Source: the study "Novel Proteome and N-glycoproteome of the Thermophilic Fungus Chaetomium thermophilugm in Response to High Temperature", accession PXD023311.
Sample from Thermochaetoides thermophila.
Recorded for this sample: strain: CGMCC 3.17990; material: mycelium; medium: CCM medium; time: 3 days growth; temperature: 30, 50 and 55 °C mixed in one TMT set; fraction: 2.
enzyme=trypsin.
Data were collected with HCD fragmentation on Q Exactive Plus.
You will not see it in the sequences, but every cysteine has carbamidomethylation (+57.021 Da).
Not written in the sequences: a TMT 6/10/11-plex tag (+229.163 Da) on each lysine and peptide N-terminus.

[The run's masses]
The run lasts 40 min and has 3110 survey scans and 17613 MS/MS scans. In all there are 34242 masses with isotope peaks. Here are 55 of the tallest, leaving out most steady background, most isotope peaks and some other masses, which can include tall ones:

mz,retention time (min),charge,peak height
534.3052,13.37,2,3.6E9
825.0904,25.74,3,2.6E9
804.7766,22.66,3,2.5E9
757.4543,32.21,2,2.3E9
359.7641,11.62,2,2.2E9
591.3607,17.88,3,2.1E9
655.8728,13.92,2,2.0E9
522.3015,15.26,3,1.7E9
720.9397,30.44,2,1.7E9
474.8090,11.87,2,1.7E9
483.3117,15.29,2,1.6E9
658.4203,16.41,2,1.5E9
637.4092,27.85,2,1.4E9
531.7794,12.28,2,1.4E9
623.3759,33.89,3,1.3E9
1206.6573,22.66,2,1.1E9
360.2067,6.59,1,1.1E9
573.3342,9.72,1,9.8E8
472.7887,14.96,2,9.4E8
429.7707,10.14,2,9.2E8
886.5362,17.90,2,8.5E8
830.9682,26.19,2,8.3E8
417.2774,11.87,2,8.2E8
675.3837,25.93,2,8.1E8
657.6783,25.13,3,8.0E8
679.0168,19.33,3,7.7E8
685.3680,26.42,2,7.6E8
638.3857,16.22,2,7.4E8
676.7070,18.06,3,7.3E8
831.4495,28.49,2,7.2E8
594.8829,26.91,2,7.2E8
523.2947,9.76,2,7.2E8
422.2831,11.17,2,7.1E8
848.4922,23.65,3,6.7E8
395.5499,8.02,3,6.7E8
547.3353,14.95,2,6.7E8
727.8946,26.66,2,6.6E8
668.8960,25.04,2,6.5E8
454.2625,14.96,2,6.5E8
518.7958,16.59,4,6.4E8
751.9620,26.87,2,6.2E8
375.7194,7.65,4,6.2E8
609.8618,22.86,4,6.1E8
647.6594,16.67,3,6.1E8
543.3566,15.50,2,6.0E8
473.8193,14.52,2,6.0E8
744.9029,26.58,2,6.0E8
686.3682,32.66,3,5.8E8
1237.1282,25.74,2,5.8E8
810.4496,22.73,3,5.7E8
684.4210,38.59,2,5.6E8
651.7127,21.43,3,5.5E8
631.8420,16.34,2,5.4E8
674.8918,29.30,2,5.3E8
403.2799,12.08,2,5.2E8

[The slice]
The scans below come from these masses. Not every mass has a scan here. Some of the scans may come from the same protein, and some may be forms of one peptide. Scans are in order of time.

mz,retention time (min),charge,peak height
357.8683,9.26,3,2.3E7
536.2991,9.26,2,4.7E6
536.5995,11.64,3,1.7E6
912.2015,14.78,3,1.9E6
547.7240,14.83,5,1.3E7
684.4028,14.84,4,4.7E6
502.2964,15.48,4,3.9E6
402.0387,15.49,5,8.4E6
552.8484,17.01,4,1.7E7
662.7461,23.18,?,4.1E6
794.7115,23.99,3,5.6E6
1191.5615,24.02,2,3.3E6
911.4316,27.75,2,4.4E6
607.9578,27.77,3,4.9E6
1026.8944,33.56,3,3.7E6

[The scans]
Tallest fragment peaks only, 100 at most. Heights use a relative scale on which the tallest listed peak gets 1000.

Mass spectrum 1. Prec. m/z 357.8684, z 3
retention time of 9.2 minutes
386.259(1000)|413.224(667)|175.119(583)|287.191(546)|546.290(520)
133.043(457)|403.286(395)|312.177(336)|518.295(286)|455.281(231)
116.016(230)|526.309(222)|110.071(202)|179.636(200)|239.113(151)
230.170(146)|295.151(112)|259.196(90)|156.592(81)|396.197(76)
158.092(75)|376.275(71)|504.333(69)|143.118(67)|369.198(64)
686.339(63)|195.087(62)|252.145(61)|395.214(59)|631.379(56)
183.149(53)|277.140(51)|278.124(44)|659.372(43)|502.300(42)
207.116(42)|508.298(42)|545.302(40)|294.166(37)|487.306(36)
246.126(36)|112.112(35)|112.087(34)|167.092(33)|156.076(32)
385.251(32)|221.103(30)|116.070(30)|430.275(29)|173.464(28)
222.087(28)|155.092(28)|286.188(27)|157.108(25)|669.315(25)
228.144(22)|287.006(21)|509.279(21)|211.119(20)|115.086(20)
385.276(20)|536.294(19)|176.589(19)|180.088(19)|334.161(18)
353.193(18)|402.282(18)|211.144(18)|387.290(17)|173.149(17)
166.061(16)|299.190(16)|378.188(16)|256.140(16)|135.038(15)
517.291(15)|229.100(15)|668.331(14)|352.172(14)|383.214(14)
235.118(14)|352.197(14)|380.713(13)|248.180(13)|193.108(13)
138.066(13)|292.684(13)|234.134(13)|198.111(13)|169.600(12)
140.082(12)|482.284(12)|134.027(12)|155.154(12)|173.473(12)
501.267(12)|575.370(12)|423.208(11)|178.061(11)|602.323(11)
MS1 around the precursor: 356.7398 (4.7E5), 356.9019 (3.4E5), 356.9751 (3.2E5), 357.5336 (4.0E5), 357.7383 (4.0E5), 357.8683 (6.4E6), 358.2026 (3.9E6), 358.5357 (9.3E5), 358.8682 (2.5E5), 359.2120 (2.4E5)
Annotation: 110.071 (imm. H), 112.087 (imm. R-NH3), 133.043 (imm. C(cam)), 156.592 (y2 2+), 157.108 (y1-H2O), 158.092 (y1-NH3), 175.119 (y1), 198.111 (y3-H2O 2+), 207.116 (y3 2+), 211.119 (internal-TH-CO), 221.103 (internal-TH-H2O), 230.170 (intact tag), 239.113 (internal-TH), 259.196 (a1), 287.191 (b1), 294.166 (y2-H2O), 295.151 (y2-NH3), 312.177 (y2), 352.197 (internal-LTH), 386.259 (b2), 395.214 (y3-H2O), 396.197 (y3-NH3), 413.224 (y3), 508.298 (y4-H2O), 509.279 (y4-NH3), 518.295 (a3), 526.309 (y4), 546.290 (b3), 631.379 (a4), 659.372 (b4), 668.331 (y5-H2O), 669.315 (y5-NH3), 686.339 (y5)
ID: GVCLTHR
Reliability: 0.99
Source protein: Uncharacterized protein (CTHT_0054110, G0SBM5, Chaetomium thermophilum)

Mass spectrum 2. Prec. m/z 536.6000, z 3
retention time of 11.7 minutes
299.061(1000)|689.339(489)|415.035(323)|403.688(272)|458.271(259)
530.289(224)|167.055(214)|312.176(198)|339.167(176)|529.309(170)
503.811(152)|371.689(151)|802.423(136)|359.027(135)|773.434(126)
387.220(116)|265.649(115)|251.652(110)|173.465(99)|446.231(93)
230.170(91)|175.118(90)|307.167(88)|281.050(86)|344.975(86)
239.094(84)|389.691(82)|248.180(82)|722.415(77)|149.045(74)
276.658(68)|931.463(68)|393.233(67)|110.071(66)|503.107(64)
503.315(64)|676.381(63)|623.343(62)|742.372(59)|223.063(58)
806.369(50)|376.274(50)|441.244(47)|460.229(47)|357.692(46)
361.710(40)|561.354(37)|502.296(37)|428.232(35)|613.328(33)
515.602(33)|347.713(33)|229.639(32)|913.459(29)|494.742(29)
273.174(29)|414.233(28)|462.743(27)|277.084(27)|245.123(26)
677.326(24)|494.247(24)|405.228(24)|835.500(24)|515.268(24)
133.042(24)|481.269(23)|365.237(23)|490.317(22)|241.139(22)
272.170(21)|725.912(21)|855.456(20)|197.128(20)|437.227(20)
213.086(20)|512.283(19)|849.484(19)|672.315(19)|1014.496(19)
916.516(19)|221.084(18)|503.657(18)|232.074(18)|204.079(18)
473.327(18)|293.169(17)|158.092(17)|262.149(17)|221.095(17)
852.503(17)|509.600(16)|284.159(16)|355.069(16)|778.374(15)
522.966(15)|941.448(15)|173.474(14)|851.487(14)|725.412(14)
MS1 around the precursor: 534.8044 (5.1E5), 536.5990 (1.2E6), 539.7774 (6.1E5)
Annotation: 110.071 (imm. H), 133.042 (imm. C(cam)), 158.092 (y1-NH3), 175.118 (y1), 229.639 (y4 2+), 230.170 (intact tag), 245.123 (y2-NH3), 262.149 (y2), 265.649 (b2 2+), 284.159 (internal-PVS), 339.167 (b3 2+), 365.237 (a1), 393.233 (b1), 403.688 (b4 2+), 441.244 (y4-NH3), 458.271 (y4), 460.229 (b5 2+), 502.296 (a2), 512.283 (b2-H2O), 515.268 (precursor-CH4SO 3+), 515.602 (precursor-CH4SO 3+ iso1), 529.309 (y5), 530.289 (b2), 613.328 (b3-CH4SO), 672.315 (y6-NH3), 677.326 (b3), 689.339 (y6), 742.372 (b4-CH4SO), 778.374 (a4), 802.423 (y7), 806.369 (b4), 855.456 (b5-CH4SO), 913.459 (y8-H2O), 931.463 (y8), 1014.496 (y9-CH4SO)
ID: YHM[Oxidation]EICAPVSR
Reliability: 0.99
Source protein: NADPH--cytochrome P450 reductase (cprA, G0S5R5, Chaetomium thermophilum)

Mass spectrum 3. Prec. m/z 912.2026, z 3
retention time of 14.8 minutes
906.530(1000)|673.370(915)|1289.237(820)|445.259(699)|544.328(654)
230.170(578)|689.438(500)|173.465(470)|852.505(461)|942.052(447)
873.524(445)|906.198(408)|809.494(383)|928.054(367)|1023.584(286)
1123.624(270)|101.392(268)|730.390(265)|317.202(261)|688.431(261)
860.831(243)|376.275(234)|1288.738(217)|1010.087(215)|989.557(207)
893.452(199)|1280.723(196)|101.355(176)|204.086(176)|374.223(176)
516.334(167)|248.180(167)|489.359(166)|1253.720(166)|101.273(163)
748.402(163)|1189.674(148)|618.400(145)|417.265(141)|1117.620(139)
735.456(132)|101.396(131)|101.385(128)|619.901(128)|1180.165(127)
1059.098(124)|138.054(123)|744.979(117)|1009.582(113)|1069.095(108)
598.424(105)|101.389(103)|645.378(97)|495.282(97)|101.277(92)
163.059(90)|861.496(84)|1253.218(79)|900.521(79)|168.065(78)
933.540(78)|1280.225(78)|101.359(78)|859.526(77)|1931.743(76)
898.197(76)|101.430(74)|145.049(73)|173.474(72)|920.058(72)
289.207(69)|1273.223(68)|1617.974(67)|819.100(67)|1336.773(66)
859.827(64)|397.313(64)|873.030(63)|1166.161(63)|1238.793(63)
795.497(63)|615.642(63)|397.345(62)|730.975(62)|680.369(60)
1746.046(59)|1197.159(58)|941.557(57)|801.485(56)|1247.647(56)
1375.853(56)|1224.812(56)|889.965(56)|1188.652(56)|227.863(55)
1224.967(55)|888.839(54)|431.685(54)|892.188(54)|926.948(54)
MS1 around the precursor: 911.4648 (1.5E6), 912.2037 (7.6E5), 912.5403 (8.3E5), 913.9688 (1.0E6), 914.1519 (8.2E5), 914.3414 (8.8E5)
Annotation: 230.170 (intact tag), 376.275 (y1), 489.359 (y2), 495.282 (y6 2+), 544.328 (internal-GKE), 598.424 (b3), 618.400 (y3), 619.901 (b7 2+), 680.369 (y9 2+), 688.431 (b8 2+), 689.438 (y4), 744.979 (b9 2+), 809.494 (b10 2+), 852.505 (y5), 873.524 (b11 2+), 906.198 (precursor-H2O 3+), 906.530 (precursor-NH3 3+), 933.540 (b12-NH3 2+), 942.052 (b12 2+), 989.557 (y6), 1023.584 (b13 2+), 1059.098 (b14 2+), 1069.095 (y14 2+), 1117.620 (y7), 1123.624 (b15 2+), 1180.165 (b16 2+), 1238.793 (b7), 1375.853 (b8), 1617.974 (b10), 1746.046 (b11)
ID: LVRPGKEHLEQHYAELK
Reliability: 0.99
Source protein: Nucleoside diphosphate kinase (CTHT_0064950, G0SG41, Chaetomium thermophilum)

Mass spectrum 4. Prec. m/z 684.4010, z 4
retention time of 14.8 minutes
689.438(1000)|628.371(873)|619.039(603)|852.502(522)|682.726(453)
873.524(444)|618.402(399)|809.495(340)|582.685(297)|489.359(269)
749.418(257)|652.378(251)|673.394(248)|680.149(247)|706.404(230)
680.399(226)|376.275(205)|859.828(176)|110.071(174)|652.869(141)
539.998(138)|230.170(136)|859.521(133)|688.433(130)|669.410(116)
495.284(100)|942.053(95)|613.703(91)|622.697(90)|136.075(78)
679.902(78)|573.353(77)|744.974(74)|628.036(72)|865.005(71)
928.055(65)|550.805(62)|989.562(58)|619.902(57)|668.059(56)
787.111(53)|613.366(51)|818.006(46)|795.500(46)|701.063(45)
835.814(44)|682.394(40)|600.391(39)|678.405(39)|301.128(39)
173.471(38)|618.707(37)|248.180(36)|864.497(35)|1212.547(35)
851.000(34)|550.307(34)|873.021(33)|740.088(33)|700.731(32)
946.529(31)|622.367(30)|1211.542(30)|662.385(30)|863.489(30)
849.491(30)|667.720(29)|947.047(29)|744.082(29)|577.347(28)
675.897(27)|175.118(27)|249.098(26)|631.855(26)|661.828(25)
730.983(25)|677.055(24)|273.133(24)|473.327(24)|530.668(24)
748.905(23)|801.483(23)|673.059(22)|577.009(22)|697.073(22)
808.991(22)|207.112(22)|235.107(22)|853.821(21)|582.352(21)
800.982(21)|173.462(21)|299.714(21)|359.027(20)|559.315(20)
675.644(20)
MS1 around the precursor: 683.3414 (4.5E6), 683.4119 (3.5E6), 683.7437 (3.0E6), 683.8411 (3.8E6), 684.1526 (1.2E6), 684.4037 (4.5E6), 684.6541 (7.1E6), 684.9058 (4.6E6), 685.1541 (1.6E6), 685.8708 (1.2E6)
Same neutral mass as scan 3, in a different charge state and at about the same time. Recurring here: scan 3's b12 2+, y1, y2, y3, y4, y5, y6 and y6 2+.
Annotation: 110.071 (imm. H), 136.075 (imm. Y), 207.112 (internal-YA-CO), 230.170 (intact tag), 235.107 (internal-YA), 273.133 (internal-HY-CO), 299.714 (b3 2+), 301.128 (internal-HY), 376.275 (y1), 489.359 (y2), 495.284 (y6 2+), 539.998 (b10 3+), 550.307 (y7-H2O 2+), 550.805 (y7-NH3 2+), 559.315 (y7 2+), 582.685 (b11 3+), 600.391 (y3-H2O), 618.402 (y3), 619.902 (b7 2+), 628.371 (b12 3+), 679.902 (precursor-H2O 4+), 680.149 (precursor-NH3 4+), 680.399 (precursor-NH3 4+ iso1), 682.726 (b13 3+), 688.433 (b8 2+), 689.438 (y4), 706.404 (b14 3+), 744.974 (b9 2+), 748.905 (y10 2+), 749.418 (b15 3+), 787.111 (b16 3+), 800.982 (b10-NH3 2+), 801.483 (b10-NH3 2+ iso1), 809.495 (b10 2+), 852.502 (y5), 865.005 (b11-NH3 2+), 873.524 (b11 2+), 942.053 (b12 2+), 989.562 (y6)
ID: LVRPGKEHLEQHYAELK
Reliability: 0.99
Source protein: Nucleoside diphosphate kinase (CTHT_0064950, G0SG41, Chaetomium thermophilum)

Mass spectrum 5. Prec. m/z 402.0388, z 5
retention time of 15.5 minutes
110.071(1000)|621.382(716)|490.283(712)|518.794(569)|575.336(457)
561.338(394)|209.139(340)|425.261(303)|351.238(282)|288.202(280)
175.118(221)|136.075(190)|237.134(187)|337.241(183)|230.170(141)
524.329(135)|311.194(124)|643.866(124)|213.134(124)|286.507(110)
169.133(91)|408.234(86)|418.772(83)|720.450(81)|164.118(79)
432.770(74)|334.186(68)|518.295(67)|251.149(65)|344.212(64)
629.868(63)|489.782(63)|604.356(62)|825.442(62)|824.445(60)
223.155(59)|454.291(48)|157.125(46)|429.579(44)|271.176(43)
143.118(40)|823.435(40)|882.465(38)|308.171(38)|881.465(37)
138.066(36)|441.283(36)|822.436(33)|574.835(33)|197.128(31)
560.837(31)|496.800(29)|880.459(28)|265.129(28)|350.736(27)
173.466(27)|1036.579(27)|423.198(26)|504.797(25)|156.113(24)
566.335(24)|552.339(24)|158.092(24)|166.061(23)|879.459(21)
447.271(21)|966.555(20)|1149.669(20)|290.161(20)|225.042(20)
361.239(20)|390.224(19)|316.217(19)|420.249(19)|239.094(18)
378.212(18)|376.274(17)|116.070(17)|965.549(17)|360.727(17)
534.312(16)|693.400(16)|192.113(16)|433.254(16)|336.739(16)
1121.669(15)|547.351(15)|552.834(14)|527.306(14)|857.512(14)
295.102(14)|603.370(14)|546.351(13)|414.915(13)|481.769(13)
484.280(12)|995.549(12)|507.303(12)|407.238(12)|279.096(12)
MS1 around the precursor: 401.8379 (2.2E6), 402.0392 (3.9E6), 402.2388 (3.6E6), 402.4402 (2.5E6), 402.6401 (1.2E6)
Annotation: 110.071 (imm. H), 136.075 (imm. Y), 158.092 (y1-NH3), 169.133 (internal-VP-CO), 175.118 (y1), 197.128 (internal-VP), 209.139 (internal-HV-CO), 213.134 (y3 2+), 223.155 (internal-IH-CO), 230.170 (intact tag), 237.134 (internal-HV), 251.149 (internal-IH), 271.176 (y2-NH3), 279.096 (internal-YD), 286.507 (y7 3+), 288.202 (y2), 308.171 (internal-GIH), 311.194 (y5 2+), 316.217 (a1), 334.186 (internal-HVP), 344.212 (b1), 351.238 (b2 2+), 360.727 (y6 2+), 407.238 (internal-GIHV), 408.234 (y3-NH3), 423.198 (internal-DGIH), 425.261 (y3), 429.579 (b7 3+), 432.770 (b3 2+), 433.254 (internal-HVPV), 447.271 (internal-IHVP), 481.769 (b4-NH3 2+), 490.283 (b4 2+), 507.303 (y4-NH3), 518.794 (b5 2+), 524.329 (y4), 566.335 (b6-H2O 2+), 575.336 (b6 2+), 604.356 (y5-NH3), 621.382 (y5), 643.866 (b7 2+), 693.400 (b8 2+), 720.450 (y6), 857.512 (y7), 1036.579 (b5), 1121.669 (a6), 1149.669 (b6)
ID: NKYDGIHVPVHIR
Reliability: 0.99
Source protein: NADPH--cytochrome P450 reductase (cprA, G0S5R5, Chaetomium thermophilum)

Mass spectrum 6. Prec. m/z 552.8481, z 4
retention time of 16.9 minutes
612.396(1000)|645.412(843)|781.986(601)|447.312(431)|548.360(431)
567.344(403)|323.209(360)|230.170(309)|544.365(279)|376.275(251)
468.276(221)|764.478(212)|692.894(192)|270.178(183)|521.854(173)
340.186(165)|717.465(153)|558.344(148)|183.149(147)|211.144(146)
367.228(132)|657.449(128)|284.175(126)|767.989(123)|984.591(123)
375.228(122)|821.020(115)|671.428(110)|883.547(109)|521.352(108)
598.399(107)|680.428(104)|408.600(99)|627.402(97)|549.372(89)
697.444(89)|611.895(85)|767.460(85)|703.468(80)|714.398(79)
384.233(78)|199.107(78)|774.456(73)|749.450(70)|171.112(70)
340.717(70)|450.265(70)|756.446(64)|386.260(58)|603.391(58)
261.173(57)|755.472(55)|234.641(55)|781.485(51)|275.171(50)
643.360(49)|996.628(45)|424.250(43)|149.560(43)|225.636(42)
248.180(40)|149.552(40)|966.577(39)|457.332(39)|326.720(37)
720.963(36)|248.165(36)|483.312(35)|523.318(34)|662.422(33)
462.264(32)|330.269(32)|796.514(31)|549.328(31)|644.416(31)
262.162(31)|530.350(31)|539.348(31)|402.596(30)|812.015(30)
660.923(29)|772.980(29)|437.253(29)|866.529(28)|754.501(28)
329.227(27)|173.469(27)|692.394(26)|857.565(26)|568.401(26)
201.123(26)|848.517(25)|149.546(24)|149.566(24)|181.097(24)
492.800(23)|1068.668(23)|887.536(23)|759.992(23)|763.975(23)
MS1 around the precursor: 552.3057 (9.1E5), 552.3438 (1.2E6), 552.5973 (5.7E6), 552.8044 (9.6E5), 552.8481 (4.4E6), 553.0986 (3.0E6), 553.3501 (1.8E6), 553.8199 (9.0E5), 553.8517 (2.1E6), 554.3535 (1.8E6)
Annotation: 171.112 (internal-PT-CO), 181.097 (internal-PT-H2O), 183.149 (internal-PL-CO), 199.107 (internal-PT), 201.123 (internal-TV), 211.144 (internal-PL), 225.636 (b2-H2O 2+), 230.170 (intact tag), 234.641 (b2 2+), 275.171 (b3-H2O 2+), 284.175 (b3 2+), 323.209 (y4 2+), 340.186 (internal-PLE), 340.717 (b4 2+), 367.228 (b1), 375.228 (b5-H2O 2+), 376.275 (y1), 384.233 (b5 2+), 408.600 (b7 3+), 447.312 (y2), 450.265 (b2-H2O), 457.332 (internal-VK), 468.276 (b2), 492.800 (y7 2+), 530.350 (y3-H2O), 539.348 (a3), 544.365 (internal-SVK), 548.360 (y3), 549.328 (b3-H2O), 567.344 (b3), 568.401 (internal-KPL), 603.391 (b7-H2O 2+), 612.396 (b7 2+), 627.402 (y4-H2O), 645.412 (y4), 657.449 (internal-ISVK), 660.923 (b8 2+), 662.422 (b4-H2O), 671.428 (y8 2+), 680.428 (b4), 697.444 (internal-KPLE), 717.465 (b9 2+), 720.963 (y9 2+), 749.450 (b5-H2O), 755.472 (y10-H2O 2+), 756.446 (y5-H2O), 764.478 (y10 2+), 767.460 (b5), 772.980 (b10-H2O 2+), 774.456 (y5), 781.986 (b10 2+), 812.015 (y11-H2O 2+), 821.020 (y11 2+), 848.517 (b6-H2O), 866.529 (b6), 887.536 (y6), 966.577 (y7-H2O), 984.591 (y7)
ID: HTVISVKPLEPTAK isolated at M+1
Reliability: 0.99
Source protein: NADPH--cytochrome P450 reductase (cprA, G0S5R5, Chaetomium thermophilum)

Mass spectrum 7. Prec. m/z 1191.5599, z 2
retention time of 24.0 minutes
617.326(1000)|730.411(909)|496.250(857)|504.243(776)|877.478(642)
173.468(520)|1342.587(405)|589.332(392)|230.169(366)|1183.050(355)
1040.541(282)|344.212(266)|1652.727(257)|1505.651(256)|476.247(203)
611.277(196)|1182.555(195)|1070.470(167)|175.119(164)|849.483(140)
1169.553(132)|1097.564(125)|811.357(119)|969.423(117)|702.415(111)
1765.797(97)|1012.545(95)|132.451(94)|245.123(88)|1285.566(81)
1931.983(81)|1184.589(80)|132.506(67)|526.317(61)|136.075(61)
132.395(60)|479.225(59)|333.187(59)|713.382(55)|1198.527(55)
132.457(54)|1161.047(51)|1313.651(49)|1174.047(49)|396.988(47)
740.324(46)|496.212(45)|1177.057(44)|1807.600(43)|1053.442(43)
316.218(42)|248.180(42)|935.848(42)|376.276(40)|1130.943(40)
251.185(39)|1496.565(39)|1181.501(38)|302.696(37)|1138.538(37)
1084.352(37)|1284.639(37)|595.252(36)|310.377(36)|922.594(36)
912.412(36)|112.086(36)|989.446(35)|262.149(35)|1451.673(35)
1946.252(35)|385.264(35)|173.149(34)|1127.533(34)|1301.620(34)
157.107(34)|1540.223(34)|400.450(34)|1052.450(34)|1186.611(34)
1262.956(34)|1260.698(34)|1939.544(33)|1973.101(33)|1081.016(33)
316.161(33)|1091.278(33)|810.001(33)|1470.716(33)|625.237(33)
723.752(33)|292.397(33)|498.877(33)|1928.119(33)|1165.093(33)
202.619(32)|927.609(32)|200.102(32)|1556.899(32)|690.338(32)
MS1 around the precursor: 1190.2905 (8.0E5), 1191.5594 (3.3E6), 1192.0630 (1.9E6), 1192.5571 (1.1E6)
Annotation: 112.086 (imm. R-NH3), 136.075 (imm. Y), 157.107 (y1-H2O), 175.119 (y1), 230.169 (intact tag), 245.123 (y2-NH3), 262.149 (y2), 316.161 (y3-NH3), 316.218 (a1), 333.187 (y3), 344.212 (b1), 476.247 (a2), 479.225 (y4-NH3), 496.250 (y4), 504.243 (b2), 589.332 (a3), 611.277 (y5), 617.326 (b3), 702.415 (a4), 713.382 (b4-NH3), 730.411 (b4), 740.324 (y6), 811.357 (y7), 849.483 (a5), 877.478 (b5), 912.412 (y8), 969.423 (y9), 1012.545 (a6), 1040.541 (b6), 1053.442 (y10-NH3), 1070.470 (y10), 1097.564 (b7), 1181.501 (y11-NH3), 1182.555 (precursor-H2O 2+), 1183.050 (precursor-NH3 2+), 1184.589 (b8), 1198.527 (y11), 1285.566 (y12), 1342.587 (y13), 1470.716 (b11), 1505.651 (y14), 1652.727 (y15), 1765.797 (y16)
ID: NCIIFYGSQTGTAEDYASR
Reliability: 0.99
Source protein: NADPH--cytochrome P450 reductase (cprA, G0S5R5, Chaetomium thermophilum)

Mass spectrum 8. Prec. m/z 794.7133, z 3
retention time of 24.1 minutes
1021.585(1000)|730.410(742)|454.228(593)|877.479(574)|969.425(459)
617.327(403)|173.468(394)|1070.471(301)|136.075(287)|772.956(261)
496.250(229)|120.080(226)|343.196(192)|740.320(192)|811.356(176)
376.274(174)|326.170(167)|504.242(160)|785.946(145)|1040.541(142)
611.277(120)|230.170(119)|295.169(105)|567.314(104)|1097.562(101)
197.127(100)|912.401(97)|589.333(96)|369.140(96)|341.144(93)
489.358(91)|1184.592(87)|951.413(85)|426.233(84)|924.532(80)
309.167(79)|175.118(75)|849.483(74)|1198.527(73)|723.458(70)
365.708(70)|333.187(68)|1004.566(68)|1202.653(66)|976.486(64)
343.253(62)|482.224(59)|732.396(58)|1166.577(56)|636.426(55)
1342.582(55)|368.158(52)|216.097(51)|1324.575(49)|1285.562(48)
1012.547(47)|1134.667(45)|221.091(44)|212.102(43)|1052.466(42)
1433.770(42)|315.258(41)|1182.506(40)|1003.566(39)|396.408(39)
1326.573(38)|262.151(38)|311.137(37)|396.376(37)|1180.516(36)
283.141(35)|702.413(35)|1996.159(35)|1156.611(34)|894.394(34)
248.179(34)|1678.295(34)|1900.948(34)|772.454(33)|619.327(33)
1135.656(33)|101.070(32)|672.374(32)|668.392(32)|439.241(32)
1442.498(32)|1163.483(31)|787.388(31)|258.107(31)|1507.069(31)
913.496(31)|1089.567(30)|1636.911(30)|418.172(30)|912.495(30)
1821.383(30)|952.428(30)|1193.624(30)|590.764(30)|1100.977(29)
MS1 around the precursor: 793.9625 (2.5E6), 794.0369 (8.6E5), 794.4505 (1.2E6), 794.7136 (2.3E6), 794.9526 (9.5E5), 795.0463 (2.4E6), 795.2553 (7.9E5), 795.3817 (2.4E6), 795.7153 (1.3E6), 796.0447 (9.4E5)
Same neutral mass as scan 7, at another charge and at about the same time. Shared peaks include that scan's y6, y7, y8, y9, y10, y11, y12 and y13.
Annotation: 101.070 (imm. Q), 120.080 (imm. F), 136.075 (imm. Y), 175.118 (y1), 216.097 (internal-SQ), 221.091 (internal-YG), 230.170 (intact tag), 262.151 (y2), 283.141 (internal-FY-CO), 311.137 (internal-FY), 333.187 (y3), 368.158 (internal-FYG), 496.250 (y4), 504.242 (b2), 589.333 (a3), 590.764 (y11-H2O 2+), 611.277 (y5), 617.327 (b3), 702.413 (a4), 730.410 (b4), 740.320 (y6), 811.356 (y7), 849.483 (a5), 877.479 (b5), 894.394 (y8-H2O), 912.401 (y8), 951.413 (y9-H2O), 969.425 (y9), 1012.547 (a6), 1040.541 (b6), 1052.466 (y10-H2O), 1070.471 (y10), 1097.562 (b7), 1166.577 (b8-H2O), 1180.516 (y11-H2O), 1184.592 (b8), 1198.527 (y11), 1285.562 (y12), 1324.575 (y13-H2O), 1342.582 (y13)
ID: NCIIFYGSQTGTAEDYASR
Reliability: 0.99
Source protein: NADPH--cytochrome P450 reductase (cprA, G0S5R5, Chaetomium thermophilum)

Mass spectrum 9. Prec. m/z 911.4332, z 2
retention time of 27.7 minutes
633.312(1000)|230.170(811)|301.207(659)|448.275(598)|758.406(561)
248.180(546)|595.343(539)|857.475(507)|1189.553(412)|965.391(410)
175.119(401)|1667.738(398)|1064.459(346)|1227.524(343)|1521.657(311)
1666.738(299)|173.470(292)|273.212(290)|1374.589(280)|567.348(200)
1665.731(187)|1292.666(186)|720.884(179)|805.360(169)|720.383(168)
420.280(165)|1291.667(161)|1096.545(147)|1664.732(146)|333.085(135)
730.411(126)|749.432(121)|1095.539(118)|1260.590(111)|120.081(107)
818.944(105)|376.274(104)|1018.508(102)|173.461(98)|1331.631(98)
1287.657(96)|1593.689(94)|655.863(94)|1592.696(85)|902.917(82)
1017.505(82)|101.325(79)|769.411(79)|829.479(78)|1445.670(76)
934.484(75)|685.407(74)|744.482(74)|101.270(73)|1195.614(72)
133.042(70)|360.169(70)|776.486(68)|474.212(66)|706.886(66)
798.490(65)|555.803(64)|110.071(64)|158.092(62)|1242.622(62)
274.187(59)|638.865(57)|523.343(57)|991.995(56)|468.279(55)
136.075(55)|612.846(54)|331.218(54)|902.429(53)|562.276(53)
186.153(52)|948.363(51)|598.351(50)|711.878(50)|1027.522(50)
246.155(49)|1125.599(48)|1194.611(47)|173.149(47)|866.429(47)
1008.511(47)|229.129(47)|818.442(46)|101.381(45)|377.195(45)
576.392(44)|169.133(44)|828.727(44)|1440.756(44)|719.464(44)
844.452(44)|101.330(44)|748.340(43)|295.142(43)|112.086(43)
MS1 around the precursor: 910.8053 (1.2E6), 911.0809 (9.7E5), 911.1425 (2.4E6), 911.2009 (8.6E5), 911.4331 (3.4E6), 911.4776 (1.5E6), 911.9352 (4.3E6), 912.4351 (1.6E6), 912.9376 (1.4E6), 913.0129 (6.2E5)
Annotation: 112.086 (imm. R-NH3), 120.081 (imm. F), 133.042 (imm. C(cam)), 136.075 (imm. Y), 158.092 (y1-NH3), 175.119 (y1), 229.129 (y2-NH3), 230.170 (intact tag), 246.155 (y2), 273.212 (a1), 295.142 (internal-FF), 301.207 (b1), 333.085 (internal-CGD), 360.169 (y3-NH3), 377.195 (y3), 420.280 (a2), 448.275 (b2), 474.212 (y4-NH3), 562.276 (y5), 567.348 (a3), 595.343 (b3), 633.312 (y6), 730.411 (a4), 748.340 (y7), 758.406 (b4), 805.360 (y8), 829.479 (a5), 857.475 (b5), 902.429 (precursor-H2O 2+), 902.917 (precursor-NH3 2+), 948.363 (y9-NH3), 965.391 (y9), 1017.505 (b6), 1018.508 (b6 iso1), 1064.459 (y10), 1189.553 (b8), 1227.524 (y11), 1260.590 (b9), 1331.631 (b10), 1374.589 (y12), 1445.670 (b11), 1521.657 (y13)
ID: AFFYVCGDAANMAR
Reliability: 0.99
Source protein: NADPH--cytochrome P450 reductase (cprA, G0S5R5, Chaetomium thermophilum)

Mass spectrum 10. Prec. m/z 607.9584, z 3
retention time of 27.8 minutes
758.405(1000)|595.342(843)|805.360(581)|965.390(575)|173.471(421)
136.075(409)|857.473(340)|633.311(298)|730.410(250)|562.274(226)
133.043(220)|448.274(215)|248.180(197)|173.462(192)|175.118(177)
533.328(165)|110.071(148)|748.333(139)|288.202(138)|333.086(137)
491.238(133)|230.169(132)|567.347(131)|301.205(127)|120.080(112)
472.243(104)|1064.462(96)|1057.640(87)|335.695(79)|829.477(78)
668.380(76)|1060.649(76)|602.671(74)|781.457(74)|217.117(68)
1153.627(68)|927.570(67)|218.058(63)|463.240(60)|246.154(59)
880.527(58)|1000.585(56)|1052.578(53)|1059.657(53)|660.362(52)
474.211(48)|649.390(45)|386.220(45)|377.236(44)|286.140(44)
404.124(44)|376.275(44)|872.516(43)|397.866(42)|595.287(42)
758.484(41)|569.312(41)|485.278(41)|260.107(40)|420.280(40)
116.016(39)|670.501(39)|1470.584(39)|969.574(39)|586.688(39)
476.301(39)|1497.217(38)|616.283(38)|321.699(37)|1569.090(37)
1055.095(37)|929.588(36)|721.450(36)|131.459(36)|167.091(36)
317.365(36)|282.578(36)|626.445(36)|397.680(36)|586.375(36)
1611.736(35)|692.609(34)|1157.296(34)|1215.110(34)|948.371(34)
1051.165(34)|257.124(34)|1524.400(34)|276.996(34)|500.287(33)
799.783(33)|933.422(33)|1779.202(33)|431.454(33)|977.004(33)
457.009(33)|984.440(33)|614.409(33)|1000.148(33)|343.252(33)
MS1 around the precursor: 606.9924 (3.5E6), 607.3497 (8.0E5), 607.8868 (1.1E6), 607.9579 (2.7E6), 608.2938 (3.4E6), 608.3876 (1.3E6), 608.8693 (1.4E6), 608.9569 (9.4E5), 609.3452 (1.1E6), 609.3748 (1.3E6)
Same neutral mass as scan 9, in a different charge state and at about the same time. Recurring here: scan 9's y1, y2, y5, y6, y7, y8, y9 and y10.
Annotation: 120.080 (imm. F), 133.043 (imm. C(cam)), 136.075 (imm. Y), 175.118 (y1), 218.058 (internal-CG), 230.169 (intact tag), 246.154 (y2), 257.124 (internal-AAN), 260.107 (internal-VC), 301.205 (b1), 333.086 (internal-CGD), 404.124 (internal-CGDA), 420.280 (a2), 448.274 (b2), 474.211 (y4-NH3), 491.238 (y4), 562.274 (y5), 567.347 (a3), 595.342 (b3), 616.283 (y6-NH3), 633.311 (y6), 730.410 (a4), 748.333 (y7), 758.405 (b4), 805.360 (y8), 829.477 (a5), 857.473 (b5), 948.371 (y9-NH3), 965.390 (y9), 1064.462 (y10)
ID: AFFYVCGDAANMAR
Reliability: 0.99
Source protein: NADPH--cytochrome P450 reductase (cprA, G0S5R5, Chaetomium thermophilum)

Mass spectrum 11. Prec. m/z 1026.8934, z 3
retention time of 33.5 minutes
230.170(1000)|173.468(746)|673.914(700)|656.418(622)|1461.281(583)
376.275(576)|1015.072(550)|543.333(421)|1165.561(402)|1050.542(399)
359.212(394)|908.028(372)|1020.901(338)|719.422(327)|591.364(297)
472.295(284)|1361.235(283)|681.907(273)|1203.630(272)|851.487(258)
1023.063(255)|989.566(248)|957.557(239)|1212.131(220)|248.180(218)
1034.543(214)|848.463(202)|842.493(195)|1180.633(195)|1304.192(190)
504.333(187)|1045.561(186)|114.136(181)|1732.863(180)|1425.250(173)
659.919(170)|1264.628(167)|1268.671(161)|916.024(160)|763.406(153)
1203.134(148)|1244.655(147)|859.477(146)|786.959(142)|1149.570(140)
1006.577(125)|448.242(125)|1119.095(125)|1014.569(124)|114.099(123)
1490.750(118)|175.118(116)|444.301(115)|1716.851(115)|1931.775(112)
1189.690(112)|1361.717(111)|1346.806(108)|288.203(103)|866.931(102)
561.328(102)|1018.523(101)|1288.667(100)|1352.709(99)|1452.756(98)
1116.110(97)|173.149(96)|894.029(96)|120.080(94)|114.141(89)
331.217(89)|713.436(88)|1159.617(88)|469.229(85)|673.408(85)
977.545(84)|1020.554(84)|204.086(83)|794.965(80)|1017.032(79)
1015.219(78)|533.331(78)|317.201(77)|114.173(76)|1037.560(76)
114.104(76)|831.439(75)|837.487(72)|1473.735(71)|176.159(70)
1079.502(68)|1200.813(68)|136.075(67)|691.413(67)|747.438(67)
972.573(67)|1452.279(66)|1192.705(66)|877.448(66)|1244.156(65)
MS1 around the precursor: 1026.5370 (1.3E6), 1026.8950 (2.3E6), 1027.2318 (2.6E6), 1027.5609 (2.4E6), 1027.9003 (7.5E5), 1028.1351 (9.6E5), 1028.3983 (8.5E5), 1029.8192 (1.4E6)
Annotation: 120.080 (imm. F), 230.170 (intact tag), 331.217 (a1), 359.212 (b1), 376.275 (y1), 444.301 (a2), 469.229 (internal-PEEL), 472.295 (b2), 504.333 (y2), 543.333 (b3), 591.364 (y3), 656.418 (b4), 673.914 (b7 2+), 691.413 (internal-WFK), 713.436 (b8-H2O 2+), 719.422 (y4), 786.959 (b9 2+), 831.439 (y5-NH3), 842.493 (b5), 848.463 (y5), 851.487 (b10 2+), 866.931 (y12 2+), 908.028 (b11 2+), 957.557 (b12 2+), 989.566 (b6), 1015.072 (b13 2+), 1020.901 (precursor-H2O 3+), 1045.561 (y13 2+), 1050.542 (y6), 1116.110 (b14 2+), 1119.095 (y14 2+), 1165.561 (y7), 1180.633 (b15 2+), 1203.134 (y15-H2O 2+), 1203.630 (y15-NH3 2+), 1212.131 (y15 2+), 1244.655 (b16 2+), 1264.628 (y8), 1268.671 (y16 2+), 1304.192 (y17 2+), 1346.806 (b7), 1732.863 (y12)
ID: EIALWFKPEELVDW[Oxidation]EQSQK
Reliability: 0.75
Source protein: Nucleoside diphosphate kinase (CTHT_0064950, G0SG41, Chaetomium thermophilum), if the peptide is right

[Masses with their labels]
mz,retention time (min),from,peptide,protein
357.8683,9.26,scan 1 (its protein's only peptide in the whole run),GVCLTHR,Uncharacterized protein (G0SBM5) (rests on one peptide)
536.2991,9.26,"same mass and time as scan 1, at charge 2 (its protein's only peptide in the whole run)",GVCLTHR,Uncharacterized protein (G0SBM5) (rests on one peptide)
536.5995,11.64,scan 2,YHM[Oxidation]EICAPVSR,cprA
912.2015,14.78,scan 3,LVRPGKEHLEQHYAELK,Nucleoside diphosphate kinase (G0SG41)
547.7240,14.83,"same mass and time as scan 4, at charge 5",LVRPGKEHLEQHYAELK,Nucleoside diphosphate kinase (G0SG41)
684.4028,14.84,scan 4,LVRPGKEHLEQHYAELK,Nucleoside diphosphate kinase (G0SG41)
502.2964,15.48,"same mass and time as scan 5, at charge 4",NKYDGIHVPVHIR,cprA
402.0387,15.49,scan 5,NKYDGIHVPVHIR,cprA
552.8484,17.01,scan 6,HTVISVKPLEPTAK isolated at M+1,cprA
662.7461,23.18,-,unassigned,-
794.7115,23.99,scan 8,NCIIFYGSQTGTAEDYASR,cprA
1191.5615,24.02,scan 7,NCIIFYGSQTGTAEDYASR,cprA
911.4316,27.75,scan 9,AFFYVCGDAANMAR,cprA
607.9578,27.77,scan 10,AFFYVCGDAANMAR,cprA
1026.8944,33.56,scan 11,EIALWFKPEELVDW[Oxidation]EQSQK (uncertain),"Nucleoside diphosphate kinase (G0SG41), if the peptide is right"

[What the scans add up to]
- Scans 2, 5, 6, 7, 8, 9 and 10: 5 peptides of NADPH--cytochrome P450 reductase (cprA, G0S5R5, Chaetomium thermophilum). These scans cover residues 178-196, 454-467, 482-492, 631-643 and 754-767 of its 806 residues.